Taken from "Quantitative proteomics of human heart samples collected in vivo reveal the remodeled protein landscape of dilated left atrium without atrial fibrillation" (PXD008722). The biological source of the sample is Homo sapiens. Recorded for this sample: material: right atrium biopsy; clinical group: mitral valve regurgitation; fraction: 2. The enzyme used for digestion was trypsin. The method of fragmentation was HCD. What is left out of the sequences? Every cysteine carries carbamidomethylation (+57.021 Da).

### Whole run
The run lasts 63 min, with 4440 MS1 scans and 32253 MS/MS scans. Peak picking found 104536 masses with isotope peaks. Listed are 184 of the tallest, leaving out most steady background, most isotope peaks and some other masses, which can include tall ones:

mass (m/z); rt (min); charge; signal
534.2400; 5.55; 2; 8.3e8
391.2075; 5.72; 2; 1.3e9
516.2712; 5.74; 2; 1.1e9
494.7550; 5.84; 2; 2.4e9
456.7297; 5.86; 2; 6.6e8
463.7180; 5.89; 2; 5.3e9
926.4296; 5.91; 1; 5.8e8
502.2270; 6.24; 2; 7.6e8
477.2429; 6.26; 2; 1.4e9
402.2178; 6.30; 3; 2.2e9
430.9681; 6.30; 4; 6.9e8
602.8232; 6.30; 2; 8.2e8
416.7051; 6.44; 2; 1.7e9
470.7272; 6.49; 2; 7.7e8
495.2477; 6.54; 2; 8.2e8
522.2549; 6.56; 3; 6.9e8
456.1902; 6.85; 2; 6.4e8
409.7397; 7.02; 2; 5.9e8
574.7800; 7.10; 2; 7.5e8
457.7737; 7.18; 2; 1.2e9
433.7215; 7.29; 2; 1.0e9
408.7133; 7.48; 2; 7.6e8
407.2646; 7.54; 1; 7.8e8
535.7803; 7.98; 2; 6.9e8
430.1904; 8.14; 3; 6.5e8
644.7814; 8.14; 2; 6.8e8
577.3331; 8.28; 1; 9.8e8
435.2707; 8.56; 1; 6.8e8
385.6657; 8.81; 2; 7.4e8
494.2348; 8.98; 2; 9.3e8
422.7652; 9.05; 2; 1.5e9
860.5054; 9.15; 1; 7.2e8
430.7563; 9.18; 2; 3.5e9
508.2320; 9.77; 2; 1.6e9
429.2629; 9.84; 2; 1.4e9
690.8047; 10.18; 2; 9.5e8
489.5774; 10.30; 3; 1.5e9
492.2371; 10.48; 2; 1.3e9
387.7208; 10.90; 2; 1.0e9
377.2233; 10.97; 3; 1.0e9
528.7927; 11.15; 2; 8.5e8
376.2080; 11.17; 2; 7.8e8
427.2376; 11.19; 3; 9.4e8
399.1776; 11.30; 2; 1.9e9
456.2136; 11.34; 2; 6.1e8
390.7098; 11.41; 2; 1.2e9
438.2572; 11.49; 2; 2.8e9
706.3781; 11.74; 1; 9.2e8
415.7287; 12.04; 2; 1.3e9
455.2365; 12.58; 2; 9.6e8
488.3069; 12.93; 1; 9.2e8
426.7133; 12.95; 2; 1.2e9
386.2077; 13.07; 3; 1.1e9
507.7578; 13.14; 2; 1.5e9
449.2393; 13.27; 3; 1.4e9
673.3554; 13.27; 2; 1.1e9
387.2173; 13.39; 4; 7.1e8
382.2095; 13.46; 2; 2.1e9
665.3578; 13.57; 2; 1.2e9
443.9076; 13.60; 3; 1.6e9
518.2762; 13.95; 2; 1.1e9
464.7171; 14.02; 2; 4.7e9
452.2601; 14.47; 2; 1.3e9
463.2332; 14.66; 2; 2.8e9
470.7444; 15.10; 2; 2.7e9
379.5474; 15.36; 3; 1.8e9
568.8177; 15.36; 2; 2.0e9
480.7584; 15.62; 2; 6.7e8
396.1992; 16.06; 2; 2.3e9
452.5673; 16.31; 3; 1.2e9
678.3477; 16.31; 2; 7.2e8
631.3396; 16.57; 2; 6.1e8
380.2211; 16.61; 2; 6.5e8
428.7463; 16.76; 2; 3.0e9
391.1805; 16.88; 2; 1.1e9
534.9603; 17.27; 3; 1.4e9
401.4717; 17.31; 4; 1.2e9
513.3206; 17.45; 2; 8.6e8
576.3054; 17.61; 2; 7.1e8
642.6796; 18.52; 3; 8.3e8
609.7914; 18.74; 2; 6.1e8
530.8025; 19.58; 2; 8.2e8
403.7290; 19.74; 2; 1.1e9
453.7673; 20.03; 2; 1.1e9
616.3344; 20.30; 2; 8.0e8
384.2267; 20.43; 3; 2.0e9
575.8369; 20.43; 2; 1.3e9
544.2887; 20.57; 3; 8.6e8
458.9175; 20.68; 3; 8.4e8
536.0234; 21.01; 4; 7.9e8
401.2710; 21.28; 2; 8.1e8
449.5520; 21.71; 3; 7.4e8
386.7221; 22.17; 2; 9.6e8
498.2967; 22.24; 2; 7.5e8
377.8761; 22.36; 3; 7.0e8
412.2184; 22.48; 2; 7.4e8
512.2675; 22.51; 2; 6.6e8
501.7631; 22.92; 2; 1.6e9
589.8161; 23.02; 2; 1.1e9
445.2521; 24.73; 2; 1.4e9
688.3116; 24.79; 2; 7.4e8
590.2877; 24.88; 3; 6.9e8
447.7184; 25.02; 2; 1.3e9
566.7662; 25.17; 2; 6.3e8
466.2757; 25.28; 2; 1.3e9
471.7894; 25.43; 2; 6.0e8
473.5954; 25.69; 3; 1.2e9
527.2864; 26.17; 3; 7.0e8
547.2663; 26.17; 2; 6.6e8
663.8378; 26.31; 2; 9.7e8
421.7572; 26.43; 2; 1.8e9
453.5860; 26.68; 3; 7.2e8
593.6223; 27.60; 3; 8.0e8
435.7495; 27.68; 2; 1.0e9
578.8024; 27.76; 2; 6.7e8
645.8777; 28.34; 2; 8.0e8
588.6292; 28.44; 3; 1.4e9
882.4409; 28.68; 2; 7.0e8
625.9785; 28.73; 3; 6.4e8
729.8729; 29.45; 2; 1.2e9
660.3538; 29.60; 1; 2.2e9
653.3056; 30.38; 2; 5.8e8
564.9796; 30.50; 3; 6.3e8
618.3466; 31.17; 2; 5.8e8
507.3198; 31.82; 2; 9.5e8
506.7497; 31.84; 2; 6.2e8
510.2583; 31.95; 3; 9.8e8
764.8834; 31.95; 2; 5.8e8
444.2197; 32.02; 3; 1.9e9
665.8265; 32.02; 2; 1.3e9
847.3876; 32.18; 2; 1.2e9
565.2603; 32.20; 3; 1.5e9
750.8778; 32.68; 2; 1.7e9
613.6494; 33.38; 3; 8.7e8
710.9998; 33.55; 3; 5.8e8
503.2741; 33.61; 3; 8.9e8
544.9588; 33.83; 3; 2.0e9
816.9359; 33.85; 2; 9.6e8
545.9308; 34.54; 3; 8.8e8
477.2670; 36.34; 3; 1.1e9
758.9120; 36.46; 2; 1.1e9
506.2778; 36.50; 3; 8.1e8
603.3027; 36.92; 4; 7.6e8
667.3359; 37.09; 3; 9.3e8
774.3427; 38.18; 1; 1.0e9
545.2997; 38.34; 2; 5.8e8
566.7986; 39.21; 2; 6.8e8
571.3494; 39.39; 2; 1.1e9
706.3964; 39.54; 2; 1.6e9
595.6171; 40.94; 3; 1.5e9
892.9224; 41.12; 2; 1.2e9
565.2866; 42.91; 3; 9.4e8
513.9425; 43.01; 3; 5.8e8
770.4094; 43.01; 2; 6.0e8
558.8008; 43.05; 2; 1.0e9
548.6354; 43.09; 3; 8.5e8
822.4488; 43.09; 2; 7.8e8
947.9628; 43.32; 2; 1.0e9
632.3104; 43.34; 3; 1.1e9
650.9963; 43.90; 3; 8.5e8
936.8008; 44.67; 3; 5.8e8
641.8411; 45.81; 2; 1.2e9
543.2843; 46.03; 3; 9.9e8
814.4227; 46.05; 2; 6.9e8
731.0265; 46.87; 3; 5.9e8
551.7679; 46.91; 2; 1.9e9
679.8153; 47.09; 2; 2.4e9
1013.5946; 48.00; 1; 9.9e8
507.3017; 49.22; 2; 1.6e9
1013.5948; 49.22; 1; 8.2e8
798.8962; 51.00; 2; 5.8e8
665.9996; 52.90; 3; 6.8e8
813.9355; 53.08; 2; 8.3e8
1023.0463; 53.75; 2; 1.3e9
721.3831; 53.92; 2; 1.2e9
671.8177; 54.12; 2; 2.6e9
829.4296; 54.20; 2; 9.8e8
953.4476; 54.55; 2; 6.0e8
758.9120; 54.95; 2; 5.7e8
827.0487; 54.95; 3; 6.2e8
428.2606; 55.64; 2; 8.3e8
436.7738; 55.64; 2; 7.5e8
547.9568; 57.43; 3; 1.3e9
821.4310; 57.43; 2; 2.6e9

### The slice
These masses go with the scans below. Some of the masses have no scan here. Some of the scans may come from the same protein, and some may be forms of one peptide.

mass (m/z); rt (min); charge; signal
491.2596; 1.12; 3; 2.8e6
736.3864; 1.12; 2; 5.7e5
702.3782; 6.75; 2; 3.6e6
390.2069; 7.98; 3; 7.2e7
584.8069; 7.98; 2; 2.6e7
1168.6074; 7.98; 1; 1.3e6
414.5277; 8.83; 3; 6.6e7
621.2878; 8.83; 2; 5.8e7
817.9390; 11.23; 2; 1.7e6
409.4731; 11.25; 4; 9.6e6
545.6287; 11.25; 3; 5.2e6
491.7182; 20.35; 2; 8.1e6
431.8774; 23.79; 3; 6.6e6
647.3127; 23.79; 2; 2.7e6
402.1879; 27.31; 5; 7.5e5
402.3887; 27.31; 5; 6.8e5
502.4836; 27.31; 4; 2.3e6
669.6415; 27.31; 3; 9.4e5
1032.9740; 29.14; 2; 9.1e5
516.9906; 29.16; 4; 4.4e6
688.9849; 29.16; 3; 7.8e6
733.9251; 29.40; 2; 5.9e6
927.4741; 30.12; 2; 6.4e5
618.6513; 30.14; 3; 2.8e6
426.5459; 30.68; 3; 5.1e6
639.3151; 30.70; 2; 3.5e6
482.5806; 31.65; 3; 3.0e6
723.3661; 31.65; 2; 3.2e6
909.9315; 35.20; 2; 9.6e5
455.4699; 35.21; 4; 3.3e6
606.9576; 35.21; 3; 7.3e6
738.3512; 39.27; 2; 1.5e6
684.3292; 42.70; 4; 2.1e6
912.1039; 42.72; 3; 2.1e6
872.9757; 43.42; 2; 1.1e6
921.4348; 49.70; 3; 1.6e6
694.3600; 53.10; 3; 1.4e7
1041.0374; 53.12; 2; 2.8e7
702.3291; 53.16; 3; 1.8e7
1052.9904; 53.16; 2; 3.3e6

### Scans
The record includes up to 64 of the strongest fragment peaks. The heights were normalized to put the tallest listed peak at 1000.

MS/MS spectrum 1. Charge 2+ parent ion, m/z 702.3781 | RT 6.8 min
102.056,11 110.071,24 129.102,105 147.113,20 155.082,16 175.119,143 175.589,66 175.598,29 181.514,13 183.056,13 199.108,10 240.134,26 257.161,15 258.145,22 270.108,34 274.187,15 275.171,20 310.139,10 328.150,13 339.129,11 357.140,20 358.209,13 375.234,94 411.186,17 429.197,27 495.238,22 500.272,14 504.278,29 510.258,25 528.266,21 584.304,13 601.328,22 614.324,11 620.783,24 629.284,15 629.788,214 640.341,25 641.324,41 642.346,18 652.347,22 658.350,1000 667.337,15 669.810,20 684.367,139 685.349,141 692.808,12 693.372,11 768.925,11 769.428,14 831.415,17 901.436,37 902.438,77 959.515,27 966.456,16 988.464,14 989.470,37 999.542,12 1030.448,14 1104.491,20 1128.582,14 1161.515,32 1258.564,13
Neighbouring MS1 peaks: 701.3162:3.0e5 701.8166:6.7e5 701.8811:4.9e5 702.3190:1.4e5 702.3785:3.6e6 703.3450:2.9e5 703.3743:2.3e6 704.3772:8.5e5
Fragment annotation: 102.056 imm(E), 129.102 y1-H2O, 147.113 y1, 257.161 y2-H2O, 258.145 y2-NH3, 275.171 y2, 500.272 b9++, 652.347 y11++, 693.372 precursor-NH3++, 831.415 y7, 959.515 y8, 999.542 b9, 1128.582 b10
Peptide call: VSEKKDQALEQK as its M+1 isotope, 0.75
Protein: Microtubule-associated protein 1A (MAP1A, P78559), if the peptide is right

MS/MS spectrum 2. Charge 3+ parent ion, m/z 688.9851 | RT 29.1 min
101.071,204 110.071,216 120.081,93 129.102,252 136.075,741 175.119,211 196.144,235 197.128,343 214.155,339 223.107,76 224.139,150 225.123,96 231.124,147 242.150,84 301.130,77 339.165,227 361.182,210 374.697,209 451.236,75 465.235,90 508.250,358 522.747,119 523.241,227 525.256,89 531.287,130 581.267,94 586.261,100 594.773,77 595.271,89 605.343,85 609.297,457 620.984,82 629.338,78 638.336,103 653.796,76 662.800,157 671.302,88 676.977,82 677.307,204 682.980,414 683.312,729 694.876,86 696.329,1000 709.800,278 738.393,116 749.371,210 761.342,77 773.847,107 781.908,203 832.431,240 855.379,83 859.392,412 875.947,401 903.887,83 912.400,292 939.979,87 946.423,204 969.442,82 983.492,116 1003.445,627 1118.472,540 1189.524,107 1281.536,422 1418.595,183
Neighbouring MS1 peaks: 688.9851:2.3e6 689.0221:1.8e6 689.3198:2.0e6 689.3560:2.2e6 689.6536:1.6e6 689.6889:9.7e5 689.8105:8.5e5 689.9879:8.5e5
Fragment annotation: 101.071 a1, 110.071 imm(H), 120.081 imm(F), 136.075 imm(Y), 175.119 y1, 214.155 a2, 224.139 b2-H2O, 225.123 b2-NH3, 242.150 b2, 301.130 int. HY, 339.165 b3-NH3, 361.182 y3, 465.235 b7-H2O++, 508.250 y4, 522.747 b8-H2O++, 523.241 b8-NH3++, 594.773 b10-H2O++, 595.271 b10-NH3++, 609.297 y5, 629.338 b5-H2O, 682.980 precursor-H2O+++, 683.312 precursor-NH3+++, 696.329 y6, 709.800 y12++, 773.847 y13++, 855.379 y14++, 859.392 y7, 903.887 y15-NH3++, 912.400 y15++, 946.423 y8, 1003.445 y9, 1118.472 y10, 1189.524 b10-NH3, 1281.536 y11, 1418.595 y12
Peptide call: QLNYKHYDGSYSTFGER, 0.99
Protein: Alpha-2-macroglobulin (A2M, P01023)

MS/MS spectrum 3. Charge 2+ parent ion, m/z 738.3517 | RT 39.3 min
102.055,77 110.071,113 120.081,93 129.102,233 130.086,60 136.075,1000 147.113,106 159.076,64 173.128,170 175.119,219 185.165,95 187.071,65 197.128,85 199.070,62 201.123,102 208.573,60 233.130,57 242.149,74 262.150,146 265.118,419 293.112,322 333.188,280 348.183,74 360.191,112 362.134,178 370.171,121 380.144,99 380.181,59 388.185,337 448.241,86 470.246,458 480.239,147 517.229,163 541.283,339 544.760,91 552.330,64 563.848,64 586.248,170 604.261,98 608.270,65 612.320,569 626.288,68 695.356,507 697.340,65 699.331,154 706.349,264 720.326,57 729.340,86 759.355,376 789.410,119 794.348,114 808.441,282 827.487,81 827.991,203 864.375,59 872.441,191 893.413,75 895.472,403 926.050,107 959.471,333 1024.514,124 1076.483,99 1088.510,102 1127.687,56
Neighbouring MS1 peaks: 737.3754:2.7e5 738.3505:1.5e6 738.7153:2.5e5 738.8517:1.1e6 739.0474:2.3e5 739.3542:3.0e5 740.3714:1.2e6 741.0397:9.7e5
Fragment annotation: 102.055 imm(E), 110.071 imm(H), 136.075 imm(Y), 159.076 int. AS, 173.128 int. SL-CO, 175.119 y1, 197.128 a2, 201.123 int. SL, 262.150 y2, 265.118 int. YE-CO, 293.112 int. YE, 333.188 y3, 348.183 y7-CH4SO++, 360.191 a3, 362.134 int. YES-H2O, 370.171 b3-H2O, 380.144 int. YES, 380.181 y7++, 388.185 b3, 448.241 y9-CH4SO++, 470.246 y4, 480.239 y9++, 517.229 b4, 541.283 y5, 544.760 y10++, 586.248 b5-H2O, 604.261 b5, 612.320 y6, 626.288 y11++, 695.356 y7-CH4SO, 699.331 b6-H2O, 706.349 precursor-CH4SO++, 729.340 precursor-H2O++, 759.355 y7, 808.441 y8-CH4SO, 864.375 b7, 872.441 y8, 895.472 y9-CH4SO, 959.471 y9, 1024.514 y10-CH4SO, 1088.510 y10
Peptide call: (pyro)-QLYESLM(ox)AAHASR, 0.99
Protein: Protein MIX23 (MIX23, Q4VC31)

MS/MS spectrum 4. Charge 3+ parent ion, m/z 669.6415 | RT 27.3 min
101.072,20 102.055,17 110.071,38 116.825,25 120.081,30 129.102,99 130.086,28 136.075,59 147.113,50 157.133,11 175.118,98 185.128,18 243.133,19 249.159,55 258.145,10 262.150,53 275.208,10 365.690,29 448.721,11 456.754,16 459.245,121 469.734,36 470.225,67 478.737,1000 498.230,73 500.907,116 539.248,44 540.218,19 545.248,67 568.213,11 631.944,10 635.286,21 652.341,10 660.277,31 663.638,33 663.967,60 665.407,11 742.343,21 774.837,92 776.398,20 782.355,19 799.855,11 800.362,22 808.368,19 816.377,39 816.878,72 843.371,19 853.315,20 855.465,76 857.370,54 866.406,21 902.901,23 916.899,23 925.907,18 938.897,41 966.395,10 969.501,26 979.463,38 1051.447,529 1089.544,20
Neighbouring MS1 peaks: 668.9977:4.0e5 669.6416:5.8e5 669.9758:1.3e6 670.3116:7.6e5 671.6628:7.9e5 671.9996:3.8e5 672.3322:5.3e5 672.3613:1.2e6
Fragment annotation: 102.055 imm(E), 110.071 imm(H), 120.081 imm(F), 136.075 imm(Y), 175.118 y1, 249.159 a2, 365.690 y5++, 459.245 y3, 469.734 y7-H2O++, 470.225 y7-NH3++, 478.737 y7++, 498.230 int. DPER, 539.248 y12+++, 545.248 int. DLRC, 631.944 y14+++, 635.286 int. PERDH, 663.638 precursor-H2O+++, 663.967 precursor-NH3+++, 742.343 y11-NH3++, 774.837 b12++, 776.398 b6, 782.355 int. PERDHF, 799.855 y12-NH3++, 808.368 y12++, 843.371 b13++, 857.370 y13-NH3++, 916.899 b14++, 938.897 y14-NH3++, 1051.447 b8
Peptide call: LYDDLRCDPERDHFR, 0.99
Protein: Protein unc-45 homolog B (UNC45B, Q8IWX7)

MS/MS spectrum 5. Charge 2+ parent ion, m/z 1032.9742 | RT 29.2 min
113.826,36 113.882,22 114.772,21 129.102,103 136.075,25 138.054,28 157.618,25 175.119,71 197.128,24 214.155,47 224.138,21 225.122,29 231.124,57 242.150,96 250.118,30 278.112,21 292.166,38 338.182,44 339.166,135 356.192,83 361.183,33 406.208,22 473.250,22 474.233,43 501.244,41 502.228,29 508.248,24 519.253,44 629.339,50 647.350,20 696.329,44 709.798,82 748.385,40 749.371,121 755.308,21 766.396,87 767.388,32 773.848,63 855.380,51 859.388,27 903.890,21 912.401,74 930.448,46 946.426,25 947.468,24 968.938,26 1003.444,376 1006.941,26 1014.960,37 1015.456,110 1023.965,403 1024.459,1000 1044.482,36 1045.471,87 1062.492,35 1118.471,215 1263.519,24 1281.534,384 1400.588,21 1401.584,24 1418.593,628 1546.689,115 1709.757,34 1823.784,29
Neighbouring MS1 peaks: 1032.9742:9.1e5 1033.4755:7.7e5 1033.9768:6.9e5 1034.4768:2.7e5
Same neutral mass as scan 2, at another charge and at about the same time. The peaks in common include that scan's y9, y10, y11, y12, y12++, y13++, y14++ and y15++.
Fragment annotation: 136.075 imm(Y), 175.119 y1, 214.155 a2, 224.138 b2-H2O, 225.122 b2-NH3, 242.150 b2, 250.118 int. NY-CO, 278.112 int. NY, 292.166 int. YK, 338.182 b3-H2O, 339.166 b3-NH3, 356.192 b3, 361.183 y3, 406.208 int. NYK, 501.244 b4-H2O, 502.228 y9++, 508.248 y4, 519.253 b4, 629.339 b5-H2O, 647.350 b5, 696.329 y6, 709.798 y12++, 766.396 b6-H2O, 767.388 b6-NH3, 773.848 y13++, 855.380 y14++, 859.388 y7, 903.890 y15-NH3++, 912.401 y15++, 930.448 b7-NH3, 946.426 y8, 947.468 b7, 968.938 y16++, 1003.444 y9, 1023.965 precursor-H2O++, 1024.459 precursor-NH3++, 1044.482 b8-H2O, 1045.471 b8-NH3, 1062.492 b8, 1118.471 y10, 1263.519 y11-H2O, 1281.534 y11, 1400.588 y12-H2O, 1401.584 y12-H2O isotope, 1418.593 y12, 1546.689 y13, 1709.757 y14, 1823.784 y15
Peptide call: QLNYKHYDGSYSTFGER, 0.99
Protein: Alpha-2-macroglobulin (A2M, P01023)

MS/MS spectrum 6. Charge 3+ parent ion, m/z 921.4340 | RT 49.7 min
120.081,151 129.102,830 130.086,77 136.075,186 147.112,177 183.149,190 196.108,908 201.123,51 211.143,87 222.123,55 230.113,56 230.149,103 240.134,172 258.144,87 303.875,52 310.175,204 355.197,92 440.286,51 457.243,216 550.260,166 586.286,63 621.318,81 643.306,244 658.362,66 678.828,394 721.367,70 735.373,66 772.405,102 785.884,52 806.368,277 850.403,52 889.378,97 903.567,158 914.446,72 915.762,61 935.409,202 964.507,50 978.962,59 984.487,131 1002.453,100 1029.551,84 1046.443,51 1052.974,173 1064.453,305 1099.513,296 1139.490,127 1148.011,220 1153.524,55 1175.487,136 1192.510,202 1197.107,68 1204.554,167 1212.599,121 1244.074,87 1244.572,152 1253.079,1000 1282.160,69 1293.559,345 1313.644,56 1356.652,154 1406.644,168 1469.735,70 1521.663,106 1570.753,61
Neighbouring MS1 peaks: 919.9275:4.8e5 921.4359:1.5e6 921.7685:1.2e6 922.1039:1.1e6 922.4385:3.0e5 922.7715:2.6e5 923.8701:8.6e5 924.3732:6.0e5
Fragment annotation: 120.081 imm(F), 129.102 y1-H2O, 130.086 y1-NH3, 136.075 imm(Y), 147.112 y1, 183.149 int. PI-CO, 211.143 int. PI, 230.113 int. TQ, 230.149 b2, 310.175 y2, 440.286 b4, 457.243 y3, 586.286 y4, 621.318 b10++, 643.306 y5, 678.828 b11++, 735.373 b12++, 806.368 y6, 914.446 b15++, 915.762 precursor-NH3+++, 935.409 y7, 978.962 b16++, 1002.453 y16++, 1029.551 b8, 1046.443 y8-H2O, 1052.974 y17++, 1064.453 y8, 1153.524 b19++, 1175.487 y9-NH3, 1192.510 y9, 1293.559 y10, 1356.652 b11, 1406.644 y11, 1469.735 b12, 1521.663 y12
Peptide call: TKPIW(diox)TRNPDDITQEEYGEFYK, 0.90
Protein: Heat shock protein HSP 90-beta (HSP90AB1, P08238)

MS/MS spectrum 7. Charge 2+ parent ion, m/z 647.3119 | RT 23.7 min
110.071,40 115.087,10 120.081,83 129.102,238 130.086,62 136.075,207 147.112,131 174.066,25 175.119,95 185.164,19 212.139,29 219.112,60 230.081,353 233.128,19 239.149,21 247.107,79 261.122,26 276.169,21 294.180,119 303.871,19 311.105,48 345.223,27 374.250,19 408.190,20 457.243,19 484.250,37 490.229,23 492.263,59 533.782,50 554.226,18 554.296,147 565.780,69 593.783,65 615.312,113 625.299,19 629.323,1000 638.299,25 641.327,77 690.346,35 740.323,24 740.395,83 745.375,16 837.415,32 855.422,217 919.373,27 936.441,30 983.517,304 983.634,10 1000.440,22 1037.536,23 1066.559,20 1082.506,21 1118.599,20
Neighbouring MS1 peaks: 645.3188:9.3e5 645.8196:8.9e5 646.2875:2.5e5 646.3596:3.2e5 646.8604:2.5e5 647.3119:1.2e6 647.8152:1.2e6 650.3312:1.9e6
Fragment annotation: 120.081 imm(F), 129.102 y1-H2O, 130.086 y1-NH3, 136.075 imm(Y), 147.112 y1, 247.107 b2-CH4SO, 276.169 y2-H2O, 294.180 y2, 311.105 b2, 408.190 int. PYF, 457.243 y3, 490.229 b4-CH4SO, 492.263 y8++, 533.782 y9-CH4SO++, 554.226 b4, 554.296 y4, 565.780 y9++, 615.312 precursor-CH4SO++, 638.299 precursor-H2O++, 641.327 y5, 740.323 b6, 740.395 y6, 837.415 y7-H2O, 855.422 y7, 936.441 b8-CH4SO, 983.517 y8, 1000.440 b8, 1066.559 y9-CH4SO
Peptide call: YM(ox)KDVSPYFK, 0.99
Protein: Alpha-1-syntrophin (SNTA1, Q13424)

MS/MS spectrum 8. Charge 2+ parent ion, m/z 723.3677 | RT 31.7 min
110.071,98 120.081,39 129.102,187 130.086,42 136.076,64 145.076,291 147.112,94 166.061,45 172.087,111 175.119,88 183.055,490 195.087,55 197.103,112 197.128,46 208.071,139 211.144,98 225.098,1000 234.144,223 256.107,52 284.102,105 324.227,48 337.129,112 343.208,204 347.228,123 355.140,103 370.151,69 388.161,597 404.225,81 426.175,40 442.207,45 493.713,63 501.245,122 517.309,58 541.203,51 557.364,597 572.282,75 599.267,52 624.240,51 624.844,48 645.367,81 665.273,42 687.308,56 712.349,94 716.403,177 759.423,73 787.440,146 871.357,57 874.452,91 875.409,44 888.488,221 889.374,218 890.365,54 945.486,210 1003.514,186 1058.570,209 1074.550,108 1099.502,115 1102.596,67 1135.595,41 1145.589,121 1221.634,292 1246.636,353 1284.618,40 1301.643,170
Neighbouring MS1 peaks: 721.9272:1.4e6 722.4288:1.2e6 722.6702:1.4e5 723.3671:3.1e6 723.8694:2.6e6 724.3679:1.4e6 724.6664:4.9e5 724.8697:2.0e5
Fragment annotation: 110.071 imm(H), 129.102 y1-H2O, 130.086 y1-NH3, 136.076 imm(Y), 147.112 y1, 197.103 a2, 211.144 int. PL, 225.098 b2, 234.144 y2, 324.227 int. PLI, 347.228 y3, 370.151 b3-H2O, 388.161 b3, 493.713 b9++, 501.245 b4, 557.364 y5, 572.282 b5, 687.308 b6, 759.423 y7, 871.357 b8-H2O, 874.452 y8, 889.374 b8, 945.486 y9, 1058.570 y10, 1099.502 b10, 1221.634 y11
Peptide call: SHYLADSDPLISK, 0.99
Protein: Actin-binding LIM protein 3 (ABLIM3, O94929)

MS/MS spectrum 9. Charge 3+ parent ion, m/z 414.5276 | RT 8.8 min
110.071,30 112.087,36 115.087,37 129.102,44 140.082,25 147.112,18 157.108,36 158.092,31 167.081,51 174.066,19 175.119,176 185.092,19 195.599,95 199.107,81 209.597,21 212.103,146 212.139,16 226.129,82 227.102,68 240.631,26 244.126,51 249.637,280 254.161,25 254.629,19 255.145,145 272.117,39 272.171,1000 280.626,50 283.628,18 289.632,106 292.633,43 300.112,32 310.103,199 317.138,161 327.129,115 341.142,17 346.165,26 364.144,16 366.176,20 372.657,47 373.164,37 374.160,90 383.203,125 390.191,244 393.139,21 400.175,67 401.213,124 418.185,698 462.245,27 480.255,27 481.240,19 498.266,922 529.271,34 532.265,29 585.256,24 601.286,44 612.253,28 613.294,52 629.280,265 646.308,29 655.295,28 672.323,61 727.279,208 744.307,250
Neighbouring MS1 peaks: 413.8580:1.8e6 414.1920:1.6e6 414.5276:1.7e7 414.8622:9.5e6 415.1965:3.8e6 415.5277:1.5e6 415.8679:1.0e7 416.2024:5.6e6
Fragment annotation: 112.087 imm(R-NH3), 157.108 y1-H2O, 158.092 y1-NH3, 175.119 y1, 199.107 int. TP, 209.597 b3++, 212.103 int. PN, 227.102 int. PE, 240.631 y4-H2O++, 249.637 y4++, 254.161 y2-H2O, 255.145 y2-NH3, 272.171 y2, 300.112 b2-NH3, 317.138 b2, 327.129 int. PND, 364.144 b6-NH3++, 372.657 b6++, 383.203 y3-H2O, 390.191 a3, 400.175 b3-H2O, 401.213 y3, 418.185 b3, 480.255 y4-H2O, 481.240 y4-NH3, 498.266 y4, 601.286 a5, 612.253 b5-NH3, 613.294 y5, 629.280 b5, 727.279 b6-NH3, 744.307 b6
Peptide call: RCTPNDPEPR, 0.99
Protein: Alpha-1-syntrophin (SNTA1, Q13424)

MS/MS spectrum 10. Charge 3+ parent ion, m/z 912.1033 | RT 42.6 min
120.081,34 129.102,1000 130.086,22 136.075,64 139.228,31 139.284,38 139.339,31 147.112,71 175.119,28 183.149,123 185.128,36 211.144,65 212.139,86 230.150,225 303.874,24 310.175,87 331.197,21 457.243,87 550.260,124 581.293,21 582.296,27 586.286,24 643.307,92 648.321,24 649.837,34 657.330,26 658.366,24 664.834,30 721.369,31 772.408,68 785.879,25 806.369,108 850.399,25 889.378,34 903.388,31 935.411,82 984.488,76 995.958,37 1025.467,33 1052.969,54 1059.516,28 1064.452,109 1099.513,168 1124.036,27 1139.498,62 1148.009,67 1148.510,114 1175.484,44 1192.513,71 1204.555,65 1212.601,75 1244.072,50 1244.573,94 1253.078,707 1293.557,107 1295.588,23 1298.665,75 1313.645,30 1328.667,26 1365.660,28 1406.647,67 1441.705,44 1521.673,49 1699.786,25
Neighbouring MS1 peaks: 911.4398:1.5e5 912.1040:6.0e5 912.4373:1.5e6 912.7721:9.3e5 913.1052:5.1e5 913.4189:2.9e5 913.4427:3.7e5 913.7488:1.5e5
Compared with scan 6, this peptide measures about 27.99 Da lighter. Shared peaks include scan 6's y6, y7, y8, y9, y10, y11, y12 and y17++. Shifted by that mass, divided by the ion's charge: scan 6's b11 to 1328.667, b11++ to 664.834, b12++ to 721.369.
Fragment annotation: 120.081 imm(F), 129.102 y1-H2O, 130.086 y1-NH3, 136.075 imm(Y), 147.112 y1, 183.149 int. PI-CO, 211.144 int. PI, 212.139 b2-H2O, 230.150 b2, 310.175 y2, 457.243 y3, 586.286 y4, 643.307 y5, 658.366 int. PIW(kyn)TR, 664.834 b11++, 721.369 b12++, 772.408 int. PIW(kyn)TRN, 806.369 y6, 935.411 y7, 1052.969 y17++, 1064.452 y8, 1139.498 y18-NH3++, 1148.009 y18++, 1148.510 y18++ isotope, 1175.484 y9-NH3, 1192.513 y9, 1204.555 y19++, 1244.072 y20-H2O++, 1244.573 y20-NH3++, 1253.078 y20++, 1293.557 y10, 1328.667 b11, 1406.647 y11, 1521.673 y12
Peptide call: TKPIW(kyn)TRNPDDITQEEYGEFYK, 0.90
Protein: Heat shock protein HSP 90-beta (HSP90AB1, P08238)

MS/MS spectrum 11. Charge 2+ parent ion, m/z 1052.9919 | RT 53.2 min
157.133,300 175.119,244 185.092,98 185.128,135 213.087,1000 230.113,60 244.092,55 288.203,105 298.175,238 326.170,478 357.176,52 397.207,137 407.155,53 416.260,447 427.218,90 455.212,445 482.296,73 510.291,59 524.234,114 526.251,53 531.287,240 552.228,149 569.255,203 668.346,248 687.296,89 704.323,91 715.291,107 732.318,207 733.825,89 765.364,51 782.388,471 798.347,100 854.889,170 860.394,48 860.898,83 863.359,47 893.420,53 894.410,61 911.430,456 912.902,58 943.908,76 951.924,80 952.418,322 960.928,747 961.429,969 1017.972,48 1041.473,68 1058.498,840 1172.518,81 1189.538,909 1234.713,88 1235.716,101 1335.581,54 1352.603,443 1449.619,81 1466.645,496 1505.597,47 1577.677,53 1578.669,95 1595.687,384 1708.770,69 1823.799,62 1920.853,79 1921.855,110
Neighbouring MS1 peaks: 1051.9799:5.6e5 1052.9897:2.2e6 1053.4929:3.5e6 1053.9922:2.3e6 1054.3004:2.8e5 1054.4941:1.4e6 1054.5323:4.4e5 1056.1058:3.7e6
Fragment annotation: 157.133 a2, 175.119 y1, 185.092 int. PD-CO, 185.128 b2, 213.087 int. PD, 244.092 int. EN, 288.203 y2, 326.170 int. LPD, 357.176 int. IEN, 397.207 b4, 407.155 int. ENY, 416.260 y3, 455.212 int. PDIE, 482.296 a5, 510.291 b5, 531.287 y4, 569.255 int. PDIEN, 668.346 y5, 732.318 int. PDIENY, 733.825 y11++, 765.364 y6-NH3, 782.388 y6, 798.347 y12++, 854.889 y13++, 893.420 y7-H2O, 894.410 y7-NH3, 911.430 y7, 951.924 y15-H2O++, 952.418 y15-NH3++, 960.928 y15++, 961.429 y15++ isotope, 1041.473 y8-NH3, 1058.498 y8, 1172.518 y9-NH3, 1189.538 y9, 1335.581 y10-NH3, 1352.603 y10, 1449.619 y11-NH3, 1466.645 y11, 1577.677 y12-H2O, 1578.669 y12-NH3, 1595.687 y12, 1708.770 y13, 1823.799 y14, 1920.853 y15, 1921.855 y15 isotope
Peptide call: ALPDIENYMFENHDQLR, 0.99
Protein: Protein unc-45 homolog B (UNC45B, Q8IWX7)

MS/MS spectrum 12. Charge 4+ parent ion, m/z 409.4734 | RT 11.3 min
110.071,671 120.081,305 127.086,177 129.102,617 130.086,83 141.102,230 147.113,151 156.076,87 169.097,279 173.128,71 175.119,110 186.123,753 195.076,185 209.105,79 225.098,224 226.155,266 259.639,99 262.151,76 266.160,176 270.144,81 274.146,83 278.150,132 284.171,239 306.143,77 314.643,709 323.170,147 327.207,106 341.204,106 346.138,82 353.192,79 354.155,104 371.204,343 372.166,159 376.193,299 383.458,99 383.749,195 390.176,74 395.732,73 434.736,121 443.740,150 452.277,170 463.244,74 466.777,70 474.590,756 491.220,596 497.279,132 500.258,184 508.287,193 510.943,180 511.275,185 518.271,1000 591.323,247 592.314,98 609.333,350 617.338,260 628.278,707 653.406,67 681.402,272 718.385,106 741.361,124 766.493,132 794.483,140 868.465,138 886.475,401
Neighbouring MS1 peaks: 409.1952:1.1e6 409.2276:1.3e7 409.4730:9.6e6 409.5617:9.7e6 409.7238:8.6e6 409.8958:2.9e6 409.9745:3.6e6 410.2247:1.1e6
Fragment annotation: 110.071 imm(H), 175.119 y1, 186.123 a2, 262.151 y2, 314.643 y5++, 376.193 y3, 463.244 y8++, 474.590 y12+++, 491.220 y4, 497.279 int. PRKD, 628.278 y5, 681.402 int. PRKDLA, 741.361 y6
Peptide call: NVPRKDLAIHDNSR, 0.99
Protein: Protein unc-45 homolog B (UNC45B, Q8IWX7)

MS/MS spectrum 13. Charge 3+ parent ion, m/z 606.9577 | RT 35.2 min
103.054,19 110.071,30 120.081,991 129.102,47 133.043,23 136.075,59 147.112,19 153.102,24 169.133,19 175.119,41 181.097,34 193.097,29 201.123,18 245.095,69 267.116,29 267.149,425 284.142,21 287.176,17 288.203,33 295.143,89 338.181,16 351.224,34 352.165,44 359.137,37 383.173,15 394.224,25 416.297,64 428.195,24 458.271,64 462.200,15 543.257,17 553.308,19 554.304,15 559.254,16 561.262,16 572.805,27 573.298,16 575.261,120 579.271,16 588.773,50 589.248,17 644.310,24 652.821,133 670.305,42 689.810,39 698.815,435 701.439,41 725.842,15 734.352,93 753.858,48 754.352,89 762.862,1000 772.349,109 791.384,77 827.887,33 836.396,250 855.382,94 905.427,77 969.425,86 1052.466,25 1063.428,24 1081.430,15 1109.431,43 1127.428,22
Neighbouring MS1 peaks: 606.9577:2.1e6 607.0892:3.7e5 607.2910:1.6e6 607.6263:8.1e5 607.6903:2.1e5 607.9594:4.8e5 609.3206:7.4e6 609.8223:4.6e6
Fragment annotation: 120.081 imm(F), 129.102 y1-H2O, 133.043 imm(C(cam)), 136.075 imm(Y), 147.112 y1, 267.149 a2, 295.143 b2, 351.224 y5++, 352.165 b3, 416.297 y3, 458.271 y7++, 572.805 y9++, 644.310 y10-NH3++, 652.821 y10++, 701.439 y5, 725.842 y11-NH3++, 734.352 y11++, 753.858 y12-H2O++, 754.352 y12-NH3++, 762.862 y12++, 836.396 y13++
Peptide call: FFGYCNDVDRELRK, 0.99
Protein: COX assembly mitochondrial protein 2 homolog (CMC2, Q9NRP2)

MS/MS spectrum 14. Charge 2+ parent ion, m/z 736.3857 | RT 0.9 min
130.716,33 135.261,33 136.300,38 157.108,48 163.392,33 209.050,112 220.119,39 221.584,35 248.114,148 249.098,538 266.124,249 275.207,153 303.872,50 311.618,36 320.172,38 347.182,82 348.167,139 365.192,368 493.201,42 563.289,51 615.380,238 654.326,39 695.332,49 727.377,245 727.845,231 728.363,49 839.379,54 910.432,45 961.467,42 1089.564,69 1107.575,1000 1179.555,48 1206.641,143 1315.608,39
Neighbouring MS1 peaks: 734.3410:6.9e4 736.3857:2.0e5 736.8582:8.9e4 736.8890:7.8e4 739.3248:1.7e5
Fragment annotation: 248.114 b2-H2O, 249.098 b2-NH3, 266.124 b2, 275.207 y2, 347.182 b3-H2O, 348.167 b3-NH3, 365.192 b3, 493.201 int. PEEH, 615.380 y5, 654.326 b11-H2O++, 727.377 precursor-H2O++, 839.379 b7-H2O, 1089.564 y9-H2O, 1107.575 y9, 1179.555 b10-H2O, 1206.641 y10
Peptide call: QHVPEEHPKDKK, 0.90
Protein: Protein unc-45 homolog B (UNC45B, Q8IWX7)

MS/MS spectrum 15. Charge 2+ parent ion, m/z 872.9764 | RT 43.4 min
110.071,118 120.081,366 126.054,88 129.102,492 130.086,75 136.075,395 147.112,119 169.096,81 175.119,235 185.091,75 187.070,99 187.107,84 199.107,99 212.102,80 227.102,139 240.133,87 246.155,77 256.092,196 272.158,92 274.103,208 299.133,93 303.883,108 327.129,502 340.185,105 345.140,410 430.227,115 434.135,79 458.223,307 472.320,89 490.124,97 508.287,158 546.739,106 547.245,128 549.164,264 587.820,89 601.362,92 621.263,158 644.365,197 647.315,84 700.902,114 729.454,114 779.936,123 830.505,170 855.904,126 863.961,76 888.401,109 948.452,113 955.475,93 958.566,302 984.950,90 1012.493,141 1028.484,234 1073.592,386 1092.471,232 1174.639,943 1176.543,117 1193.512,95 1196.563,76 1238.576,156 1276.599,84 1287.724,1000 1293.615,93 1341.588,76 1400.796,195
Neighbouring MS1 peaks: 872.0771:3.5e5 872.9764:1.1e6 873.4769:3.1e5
Fragment annotation: 175.119 y1, 187.070 b2, 246.155 y2, 256.092 b3-H2O, 272.158 int. SAI, 274.103 b3, 327.129 b4-H2O, 345.140 b4, 430.227 a5, 458.223 b5, 472.320 y4, 587.820 y10++, 601.362 y5, 644.365 y11++, 700.902 y12++, 729.454 y6, 779.936 y14++, 830.505 y7, 863.961 precursor-H2O++, 958.566 y8, 1073.592 y9, 1174.639 y10, 1287.724 y11, 1400.796 y12
Peptide call: ADSAILTDQTKELLAR, 0.99
Protein: Protein unc-45 homolog B (UNC45B, Q8IWX7)

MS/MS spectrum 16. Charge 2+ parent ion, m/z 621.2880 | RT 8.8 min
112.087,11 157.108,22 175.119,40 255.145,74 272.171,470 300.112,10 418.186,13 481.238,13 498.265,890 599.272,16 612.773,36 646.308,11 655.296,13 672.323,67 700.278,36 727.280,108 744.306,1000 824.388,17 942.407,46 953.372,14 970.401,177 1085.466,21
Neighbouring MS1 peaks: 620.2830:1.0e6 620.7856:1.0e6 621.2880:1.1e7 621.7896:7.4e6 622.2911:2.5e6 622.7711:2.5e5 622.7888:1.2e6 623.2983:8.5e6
Same neutral mass as scan 9, at another charge and at about the same time. Shared peaks include that scan's b3, b6, y1, y2 and y4.
Fragment annotation: 112.087 imm(R-NH3), 157.108 y1-H2O, 175.119 y1, 255.145 y2-NH3, 272.171 y2, 300.112 b2-NH3, 418.186 b3, 481.238 y4-NH3, 498.265 y4, 612.773 precursor-NH3++, 727.280 b6-NH3, 744.306 b6, 824.388 y7, 942.407 a8, 953.372 b8-NH3, 970.401 b8, 1085.466 y9
Peptide call: RCTPNDPEPR, 0.99
Protein: Alpha-1-syntrophin (SNTA1, Q13424)

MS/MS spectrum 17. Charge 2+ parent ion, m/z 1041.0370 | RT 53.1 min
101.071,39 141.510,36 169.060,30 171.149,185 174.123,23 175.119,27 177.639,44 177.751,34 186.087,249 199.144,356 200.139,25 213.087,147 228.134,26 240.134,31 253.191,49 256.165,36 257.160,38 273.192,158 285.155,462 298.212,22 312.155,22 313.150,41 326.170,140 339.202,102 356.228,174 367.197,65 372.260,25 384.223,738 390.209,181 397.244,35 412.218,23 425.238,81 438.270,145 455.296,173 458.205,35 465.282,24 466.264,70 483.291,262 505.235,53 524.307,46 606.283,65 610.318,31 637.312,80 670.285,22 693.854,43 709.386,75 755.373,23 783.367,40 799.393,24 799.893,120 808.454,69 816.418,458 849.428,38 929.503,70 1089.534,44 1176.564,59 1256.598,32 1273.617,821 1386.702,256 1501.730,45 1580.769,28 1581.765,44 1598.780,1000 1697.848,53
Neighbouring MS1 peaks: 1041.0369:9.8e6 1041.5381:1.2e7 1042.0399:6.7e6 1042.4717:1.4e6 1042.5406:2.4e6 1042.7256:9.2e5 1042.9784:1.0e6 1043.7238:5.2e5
Fragment annotation: 101.071 imm(Q), 171.149 a2, 175.119 y1, 186.087 int. GQ, 199.144 b2, 200.139 int. QV-CO, 213.087 int. PD, 228.134 int. QV, 256.165 b3, 285.155 int. VGQ, 312.155 int. VPD, 326.170 int. PDL, 356.228 a4, 367.197 b4-NH3, 384.223 b4, 390.209 y3, 425.238 int. VPDL, 455.296 a5, 458.205 int. LPSC, 465.282 b5-H2O, 466.264 b5-NH3, 483.291 b5, 505.235 y4, 606.283 y5, 637.312 y11++, 670.285 int. PDLPSC, 693.854 y12++, 799.393 y7-NH3, 799.893 y14++, 808.454 b8, 816.418 y7, 849.428 y15++, 929.503 y8, 1089.534 y9, 1176.564 y10, 1256.598 y11-NH3, 1273.617 y11, 1386.702 y12, 1501.730 y13, 1580.769 y14-H2O, 1581.765 y14-NH3, 1598.780 y14, 1697.848 y15
Peptide call: VVGQVPDLPSCLPLTDNTR, 0.99
Protein: Protein unc-45 homolog B (UNC45B, Q8IWX7)

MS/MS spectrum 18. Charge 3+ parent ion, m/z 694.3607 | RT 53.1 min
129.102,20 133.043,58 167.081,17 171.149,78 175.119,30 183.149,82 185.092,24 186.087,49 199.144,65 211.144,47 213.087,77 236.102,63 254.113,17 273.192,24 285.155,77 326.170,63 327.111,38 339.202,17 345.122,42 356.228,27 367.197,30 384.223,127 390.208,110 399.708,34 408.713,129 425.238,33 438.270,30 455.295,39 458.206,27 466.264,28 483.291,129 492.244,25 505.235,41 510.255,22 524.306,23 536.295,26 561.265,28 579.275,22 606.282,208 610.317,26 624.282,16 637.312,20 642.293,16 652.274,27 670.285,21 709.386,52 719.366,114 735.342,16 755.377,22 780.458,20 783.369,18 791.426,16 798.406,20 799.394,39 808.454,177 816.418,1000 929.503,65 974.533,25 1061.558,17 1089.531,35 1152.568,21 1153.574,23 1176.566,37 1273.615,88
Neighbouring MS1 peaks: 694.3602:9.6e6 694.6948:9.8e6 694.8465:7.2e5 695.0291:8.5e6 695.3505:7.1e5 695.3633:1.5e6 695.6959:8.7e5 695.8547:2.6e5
The same neutral mass as scan 17, in a different charge state and at about the same time. Recurring here: scan 17's y4, y5, y7, y8, y9, y10, y11 and y11++.
Fragment annotation: 133.043 imm(C(cam)), 167.081 int. PS-H2O, 171.149 a2, 175.119 y1, 183.149 int. LP-CO, 185.092 int. PS, 186.087 int. GQ, 199.144 b2, 211.144 int. LP, 213.087 int. PD, 285.155 int. VGQ, 326.170 int. PDL, 327.111 int. PSC-H2O, 345.122 int. PSC, 356.228 a4, 367.197 b4-NH3, 384.223 b4, 390.208 y3, 399.708 y7-H2O++, 408.713 y7++, 425.238 int. VPDL, 455.295 a5, 458.206 int. LPSC, 466.264 b5-NH3, 483.291 b5, 505.235 y4, 510.255 int. PDLPS, 606.282 y5, 637.312 y11++, 670.285 int. PDLPSC, 719.366 y6, 780.458 a8, 791.426 b8-NH3, 798.406 y7-H2O, 799.394 y7-NH3, 808.454 b8, 816.418 y7, 929.503 y8, 974.533 b10-H2O, 1089.531 y9, 1152.568 b11, 1153.574 b11 isotope, 1176.566 y10, 1273.615 y11
Peptide call: VVGQVPDLPSCLPLTDNTR, 0.99
Protein: Protein unc-45 homolog B (UNC45B, Q8IWX7)

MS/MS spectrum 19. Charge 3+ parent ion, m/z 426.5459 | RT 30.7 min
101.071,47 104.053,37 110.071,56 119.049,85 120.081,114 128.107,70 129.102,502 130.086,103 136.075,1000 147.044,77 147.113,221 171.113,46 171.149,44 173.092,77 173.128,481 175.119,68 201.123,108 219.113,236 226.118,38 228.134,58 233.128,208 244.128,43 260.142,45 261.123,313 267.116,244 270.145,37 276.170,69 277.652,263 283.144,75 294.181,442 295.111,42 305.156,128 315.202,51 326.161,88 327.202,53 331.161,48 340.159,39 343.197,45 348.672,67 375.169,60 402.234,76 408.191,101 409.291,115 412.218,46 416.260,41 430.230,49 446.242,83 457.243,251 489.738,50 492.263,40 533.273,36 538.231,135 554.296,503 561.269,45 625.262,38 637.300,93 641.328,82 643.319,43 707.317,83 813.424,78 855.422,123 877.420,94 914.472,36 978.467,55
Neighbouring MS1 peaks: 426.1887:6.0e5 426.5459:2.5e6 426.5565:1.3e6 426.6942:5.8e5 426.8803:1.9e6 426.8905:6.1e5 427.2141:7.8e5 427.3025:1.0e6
Relative to scan 7, the neutral mass is about 15.99 Da lighter. The peaks in common include scan 7's y1, y2, y3, y4, y5, y7 and y8++. Moved by the same mass: scan 7's b2 to 295.111, b4 to 538.231.
Fragment annotation: 104.053 imm(M), 120.081 imm(F), 129.102 y1-H2O, 130.086 y1-NH3, 136.075 imm(Y), 147.113 y1, 233.128 int. PY-CO, 244.128 int. KD, 260.142 int. MK, 261.123 int. PY, 267.116 a2, 276.170 y2-H2O, 277.652 y4++, 294.181 y2, 295.111 b2, 343.197 int. KDV, 375.169 int. MKD, 408.191 int. PYF, 430.230 int. KDVS, 457.243 y3, 492.263 y8++, 538.231 b4, 554.296 y4, 637.300 b5, 641.328 y5, 855.422 y7
Peptide call: YMKDVSPYFK, 0.99
Protein: Alpha-1-syntrophin (SNTA1, Q13424)

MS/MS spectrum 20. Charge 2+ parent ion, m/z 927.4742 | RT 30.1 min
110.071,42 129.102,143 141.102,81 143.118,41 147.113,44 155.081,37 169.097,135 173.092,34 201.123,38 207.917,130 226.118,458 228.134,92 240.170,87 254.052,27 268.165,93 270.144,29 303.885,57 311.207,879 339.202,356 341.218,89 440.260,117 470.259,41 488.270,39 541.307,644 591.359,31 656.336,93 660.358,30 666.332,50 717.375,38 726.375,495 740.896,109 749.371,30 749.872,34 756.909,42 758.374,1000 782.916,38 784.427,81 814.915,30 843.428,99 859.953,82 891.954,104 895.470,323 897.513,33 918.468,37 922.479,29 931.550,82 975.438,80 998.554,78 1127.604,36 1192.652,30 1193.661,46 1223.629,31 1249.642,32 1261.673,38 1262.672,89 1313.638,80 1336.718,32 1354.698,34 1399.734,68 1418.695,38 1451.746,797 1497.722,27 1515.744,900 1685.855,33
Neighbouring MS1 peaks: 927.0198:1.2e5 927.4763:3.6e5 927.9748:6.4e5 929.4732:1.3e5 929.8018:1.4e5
Fragment annotation: 141.102 a2, 155.081 int. PG, 169.097 b2, 226.118 b3, 268.165 int. PGI, 270.144 int. TPA, 311.207 a4, 339.202 b4, 440.260 y4, 541.307 y5, 656.336 y6, 666.332 y12++, 726.375 y14-CH4SO++, 749.371 y14-H2O++, 749.872 y14-H2O++ isotope, 758.374 y14++, 782.916 y15-CH4SO++, 784.427 y7, 814.915 y15++, 843.428 y16++, 859.953 y17-CH4SO++, 891.954 y17++, 895.470 precursor-CH4SO++, 897.513 y8, 918.468 precursor-H2O++, 998.554 y9, 1127.604 y10, 1249.642 b13-CH4SO, 1313.638 b13, 1354.698 y13-CH4SO, 1418.695 y13, 1451.746 y14-CH4SO, 1497.722 y14-H2O, 1515.744 y14, 1685.855 y16
Peptide call: APGIPSGM(ox)ETLKDTPAPR, 0.99
Protein: Sulfotransferase 1A1 (SULT1A1, P50225)

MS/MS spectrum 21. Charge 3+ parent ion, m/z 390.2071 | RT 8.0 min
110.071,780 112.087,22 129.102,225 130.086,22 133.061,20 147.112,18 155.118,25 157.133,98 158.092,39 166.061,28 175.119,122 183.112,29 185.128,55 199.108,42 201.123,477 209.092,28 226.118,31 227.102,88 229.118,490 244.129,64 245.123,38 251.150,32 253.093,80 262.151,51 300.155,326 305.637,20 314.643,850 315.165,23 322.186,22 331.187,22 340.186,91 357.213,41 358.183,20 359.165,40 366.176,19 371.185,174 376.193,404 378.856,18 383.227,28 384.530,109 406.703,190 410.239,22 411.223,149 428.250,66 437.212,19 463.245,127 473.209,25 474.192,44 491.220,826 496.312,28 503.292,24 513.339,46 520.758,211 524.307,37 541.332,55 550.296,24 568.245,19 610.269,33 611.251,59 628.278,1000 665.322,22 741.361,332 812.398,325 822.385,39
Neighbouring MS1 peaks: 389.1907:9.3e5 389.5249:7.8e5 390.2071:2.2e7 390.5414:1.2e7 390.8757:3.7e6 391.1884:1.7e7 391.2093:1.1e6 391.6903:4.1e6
Relative to scan 12, this peptide measures about 466.27 Da lighter. The peaks in common include scan 12's y1, y2, y3, y4, y5, y5++, y6 and y8++.
Fragment annotation: 110.071 imm(H), 112.087 imm(R-NH3), 157.133 int. LA-CO, 158.092 y1-NH3, 175.119 y1, 185.128 int. LA, 201.123 int. DL-CO, 226.118 b2-H2O, 227.102 b2-NH3, 229.118 int. DL, 244.129 b2, 245.123 y2-NH3, 251.150 int. IH, 253.093 int. HD, 262.151 y2, 300.155 int. DLA, 305.637 y5-H2O++, 314.643 y5++, 322.186 int. AIH, 331.187 b6-NH3++, 340.186 b3-NH3, 357.213 b3, 358.183 y3-H2O, 359.165 y3-NH3, 366.176 int. IHD, 371.185 y6++, 376.193 y3, 384.530 precursor-NH3+++, 406.703 y7++, 410.239 b4-H2O, 411.223 b4-NH3, 428.250 b4, 437.212 int. AIHD, 463.245 y8++, 473.209 y4-H2O, 474.192 y4-NH3, 491.220 y4, 513.339 a5, 520.758 y9++, 524.307 b5-NH3, 541.332 b5, 610.269 y5-H2O, 611.251 y5-NH3, 628.278 y5, 741.361 y6, 812.398 y7
Peptide call: KDLAIHDNSR, 0.99
Protein: Protein unc-45 homolog B (UNC45B, Q8IWX7)

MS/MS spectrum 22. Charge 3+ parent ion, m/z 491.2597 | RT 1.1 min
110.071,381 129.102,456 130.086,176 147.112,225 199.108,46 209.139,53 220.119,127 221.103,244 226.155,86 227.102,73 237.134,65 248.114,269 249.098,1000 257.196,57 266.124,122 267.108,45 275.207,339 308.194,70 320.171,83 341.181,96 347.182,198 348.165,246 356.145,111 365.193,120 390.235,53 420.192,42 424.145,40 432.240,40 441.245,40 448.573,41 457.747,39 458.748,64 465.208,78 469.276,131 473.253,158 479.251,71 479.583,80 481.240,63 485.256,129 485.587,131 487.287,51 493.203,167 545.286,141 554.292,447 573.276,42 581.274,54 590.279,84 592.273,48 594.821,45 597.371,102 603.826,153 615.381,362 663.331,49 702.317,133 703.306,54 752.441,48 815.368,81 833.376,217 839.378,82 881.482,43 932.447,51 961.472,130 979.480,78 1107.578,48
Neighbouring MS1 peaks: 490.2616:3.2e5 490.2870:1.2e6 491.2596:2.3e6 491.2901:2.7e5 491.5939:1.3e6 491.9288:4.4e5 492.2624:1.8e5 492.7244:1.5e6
The same neutral mass as scan 14, in a different charge state and at about the same time. Recurring here: scan 14's b2, b3, y2, y5 and y9.
Fragment annotation: 110.071 imm(H), 129.102 y1-H2O, 130.086 y1-NH3, 147.112 y1, 199.108 int. PE-CO, 209.139 int. HV-CO, 226.155 int. PK, 227.102 int. PE, 237.134 int. HV, 248.114 b2-H2O, 249.098 b2-NH3, 257.196 y2-H2O, 266.124 b2, 267.108 int. EH, 275.207 y2, 308.194 y5++, 341.181 int. PKD, 347.182 b3-H2O, 348.165 b3-NH3, 356.145 int. PEE, 365.193 b3, 390.235 y3, 420.192 b7-H2O++, 432.240 y7-H2O++, 441.245 y7++, 448.573 y11+++, 469.276 int. PKDK, 485.256 precursor-H2O+++, 485.587 precursor-NH3+++, 493.203 int. PEEH, 545.286 y9-H2O++, 554.292 y9++, 573.276 b5-H2O, 590.279 b10-H2O++, 594.821 y10-H2O++, 597.371 y5-H2O, 603.826 y10++, 615.381 y5, 663.331 b11++, 702.317 b6-H2O, 703.306 b6-NH3, 752.441 y6, 839.378 b7-H2O, 881.482 y7, 1107.578 y9
Peptide call: QHVPEEHPKDKK, 0.99
Protein: Protein unc-45 homolog B (UNC45B, Q8IWX7)

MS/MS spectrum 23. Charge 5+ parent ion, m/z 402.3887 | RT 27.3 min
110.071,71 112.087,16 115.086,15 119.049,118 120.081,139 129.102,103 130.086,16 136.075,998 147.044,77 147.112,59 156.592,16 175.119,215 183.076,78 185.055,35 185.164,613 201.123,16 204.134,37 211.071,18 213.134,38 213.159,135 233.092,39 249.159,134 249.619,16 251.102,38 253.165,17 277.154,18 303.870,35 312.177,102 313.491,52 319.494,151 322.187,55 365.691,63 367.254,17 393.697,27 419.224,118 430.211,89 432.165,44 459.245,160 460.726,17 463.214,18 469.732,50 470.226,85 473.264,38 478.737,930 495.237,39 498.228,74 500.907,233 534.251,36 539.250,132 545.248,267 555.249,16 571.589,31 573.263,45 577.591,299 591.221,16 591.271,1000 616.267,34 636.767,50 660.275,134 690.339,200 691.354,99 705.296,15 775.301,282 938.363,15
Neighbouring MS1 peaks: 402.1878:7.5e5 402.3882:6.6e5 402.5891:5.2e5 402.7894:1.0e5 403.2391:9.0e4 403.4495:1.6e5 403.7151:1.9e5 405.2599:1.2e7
Fragment annotation: 110.071 imm(H), 112.087 imm(R-NH3), 120.081 imm(F), 136.075 imm(Y), 175.119 y1, 249.159 a2, 277.154 b2, 319.494 y7+++, 322.187 y2, 365.691 y5++, 430.211 y6++, 432.165 int. RCD, 459.245 y3, 463.214 y10+++, 469.732 y7-H2O++, 470.226 y7-NH3++, 478.737 y7++, 498.228 int. DPER, 500.907 y11+++, 539.250 y12+++, 545.248 int. DLRC, 577.591 y13+++, 616.267 y9++
Peptide call: LYDDLRCDPERDHFR as its M+1 isotope, 0.99
Protein: Protein unc-45 homolog B (UNC45B, Q8IWX7)

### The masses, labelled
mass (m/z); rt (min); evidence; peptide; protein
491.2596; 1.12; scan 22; QHVPEEHPKDKK; UNC45B
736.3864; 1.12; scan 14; QHVPEEHPKDKK; UNC45B
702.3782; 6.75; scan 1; VSEKKDQALEQK as its M+1 isotope (uncertain); MAP1A, if the peptide is right
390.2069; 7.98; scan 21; KDLAIHDNSR; UNC45B
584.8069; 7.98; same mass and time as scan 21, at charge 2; KDLAIHDNSR; UNC45B
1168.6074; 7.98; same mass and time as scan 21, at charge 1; KDLAIHDNSR; UNC45B
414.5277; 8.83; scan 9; RCTPNDPEPR; SNTA1
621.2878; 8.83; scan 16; RCTPNDPEPR; SNTA1
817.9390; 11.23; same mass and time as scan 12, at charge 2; NVPRKDLAIHDNSR; UNC45B
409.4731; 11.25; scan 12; NVPRKDLAIHDNSR; UNC45B
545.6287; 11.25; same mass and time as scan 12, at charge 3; NVPRKDLAIHDNSR; UNC45B
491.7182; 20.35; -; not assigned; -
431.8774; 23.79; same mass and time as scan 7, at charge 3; YM(ox)KDVSPYFK; SNTA1
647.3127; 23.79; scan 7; YM(ox)KDVSPYFK; SNTA1
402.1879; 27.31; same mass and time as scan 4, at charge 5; LYDDLRCDPERDHFR; UNC45B
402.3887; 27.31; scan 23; LYDDLRCDPERDHFR as its M+1 isotope; UNC45B
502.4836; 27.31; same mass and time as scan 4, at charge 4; LYDDLRCDPERDHFR; UNC45B
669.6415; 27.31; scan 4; LYDDLRCDPERDHFR; UNC45B
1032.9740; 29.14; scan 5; QLNYKHYDGSYSTFGER; A2M
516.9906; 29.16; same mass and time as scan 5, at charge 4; QLNYKHYDGSYSTFGER; A2M
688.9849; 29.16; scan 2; QLNYKHYDGSYSTFGER; A2M
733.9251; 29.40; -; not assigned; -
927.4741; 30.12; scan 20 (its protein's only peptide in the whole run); APGIPSGM(ox)ETLKDTPAPR; SULT1A1 (rests on one peptide)
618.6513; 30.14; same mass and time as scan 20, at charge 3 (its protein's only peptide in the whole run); APGIPSGM(ox)ETLKDTPAPR; SULT1A1 (rests on one peptide)
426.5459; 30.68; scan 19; YMKDVSPYFK; SNTA1
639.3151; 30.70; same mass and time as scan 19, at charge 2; YMKDVSPYFK; SNTA1
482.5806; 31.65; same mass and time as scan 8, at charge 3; SHYLADSDPLISK; ABLIM3
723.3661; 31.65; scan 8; SHYLADSDPLISK; ABLIM3
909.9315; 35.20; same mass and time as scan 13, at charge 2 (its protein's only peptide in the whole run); FFGYCNDVDRELRK; CMC2 (rests on one peptide)
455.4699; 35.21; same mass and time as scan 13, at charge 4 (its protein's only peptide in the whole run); FFGYCNDVDRELRK; CMC2 (rests on one peptide)
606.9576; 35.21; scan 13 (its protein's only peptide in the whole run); FFGYCNDVDRELRK; CMC2 (rests on one peptide)
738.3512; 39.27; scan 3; (pyro)-QLYESLM(ox)AAHASR; MIX23
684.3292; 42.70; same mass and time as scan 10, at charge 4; TKPIW(kyn)TRNPDDITQEEYGEFYK; HSP90AB1
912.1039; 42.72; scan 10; TKPIW(kyn)TRNPDDITQEEYGEFYK; HSP90AB1
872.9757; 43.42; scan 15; ADSAILTDQTKELLAR; UNC45B
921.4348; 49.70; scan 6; TKPIW(diox)TRNPDDITQEEYGEFYK; HSP90AB1
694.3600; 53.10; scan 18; VVGQVPDLPSCLPLTDNTR; UNC45B
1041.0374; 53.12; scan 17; VVGQVPDLPSCLPLTDNTR; UNC45B
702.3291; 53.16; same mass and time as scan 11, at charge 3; ALPDIENYMFENHDQLR; UNC45B
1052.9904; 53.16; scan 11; ALPDIENYMFENHDQLR; UNC45B

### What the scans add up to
- Scans 4, 11, 12, 14, 15, 17, 18, 21, 22 and 23: 7 peptides of Protein unc-45 homolog B (UNC45B, Q8IWX7). These scans cover residues 306-319, 334-352, 362-376, 604-615, 640-655 and 762-778 of its 931 residues.
- Scans 7, 9, 16 and 19: 2 peptides of Alpha-1-syntrophin (SNTA1, Q13424). These scans cover residues 168-177 and 225-234 of its 505 residues.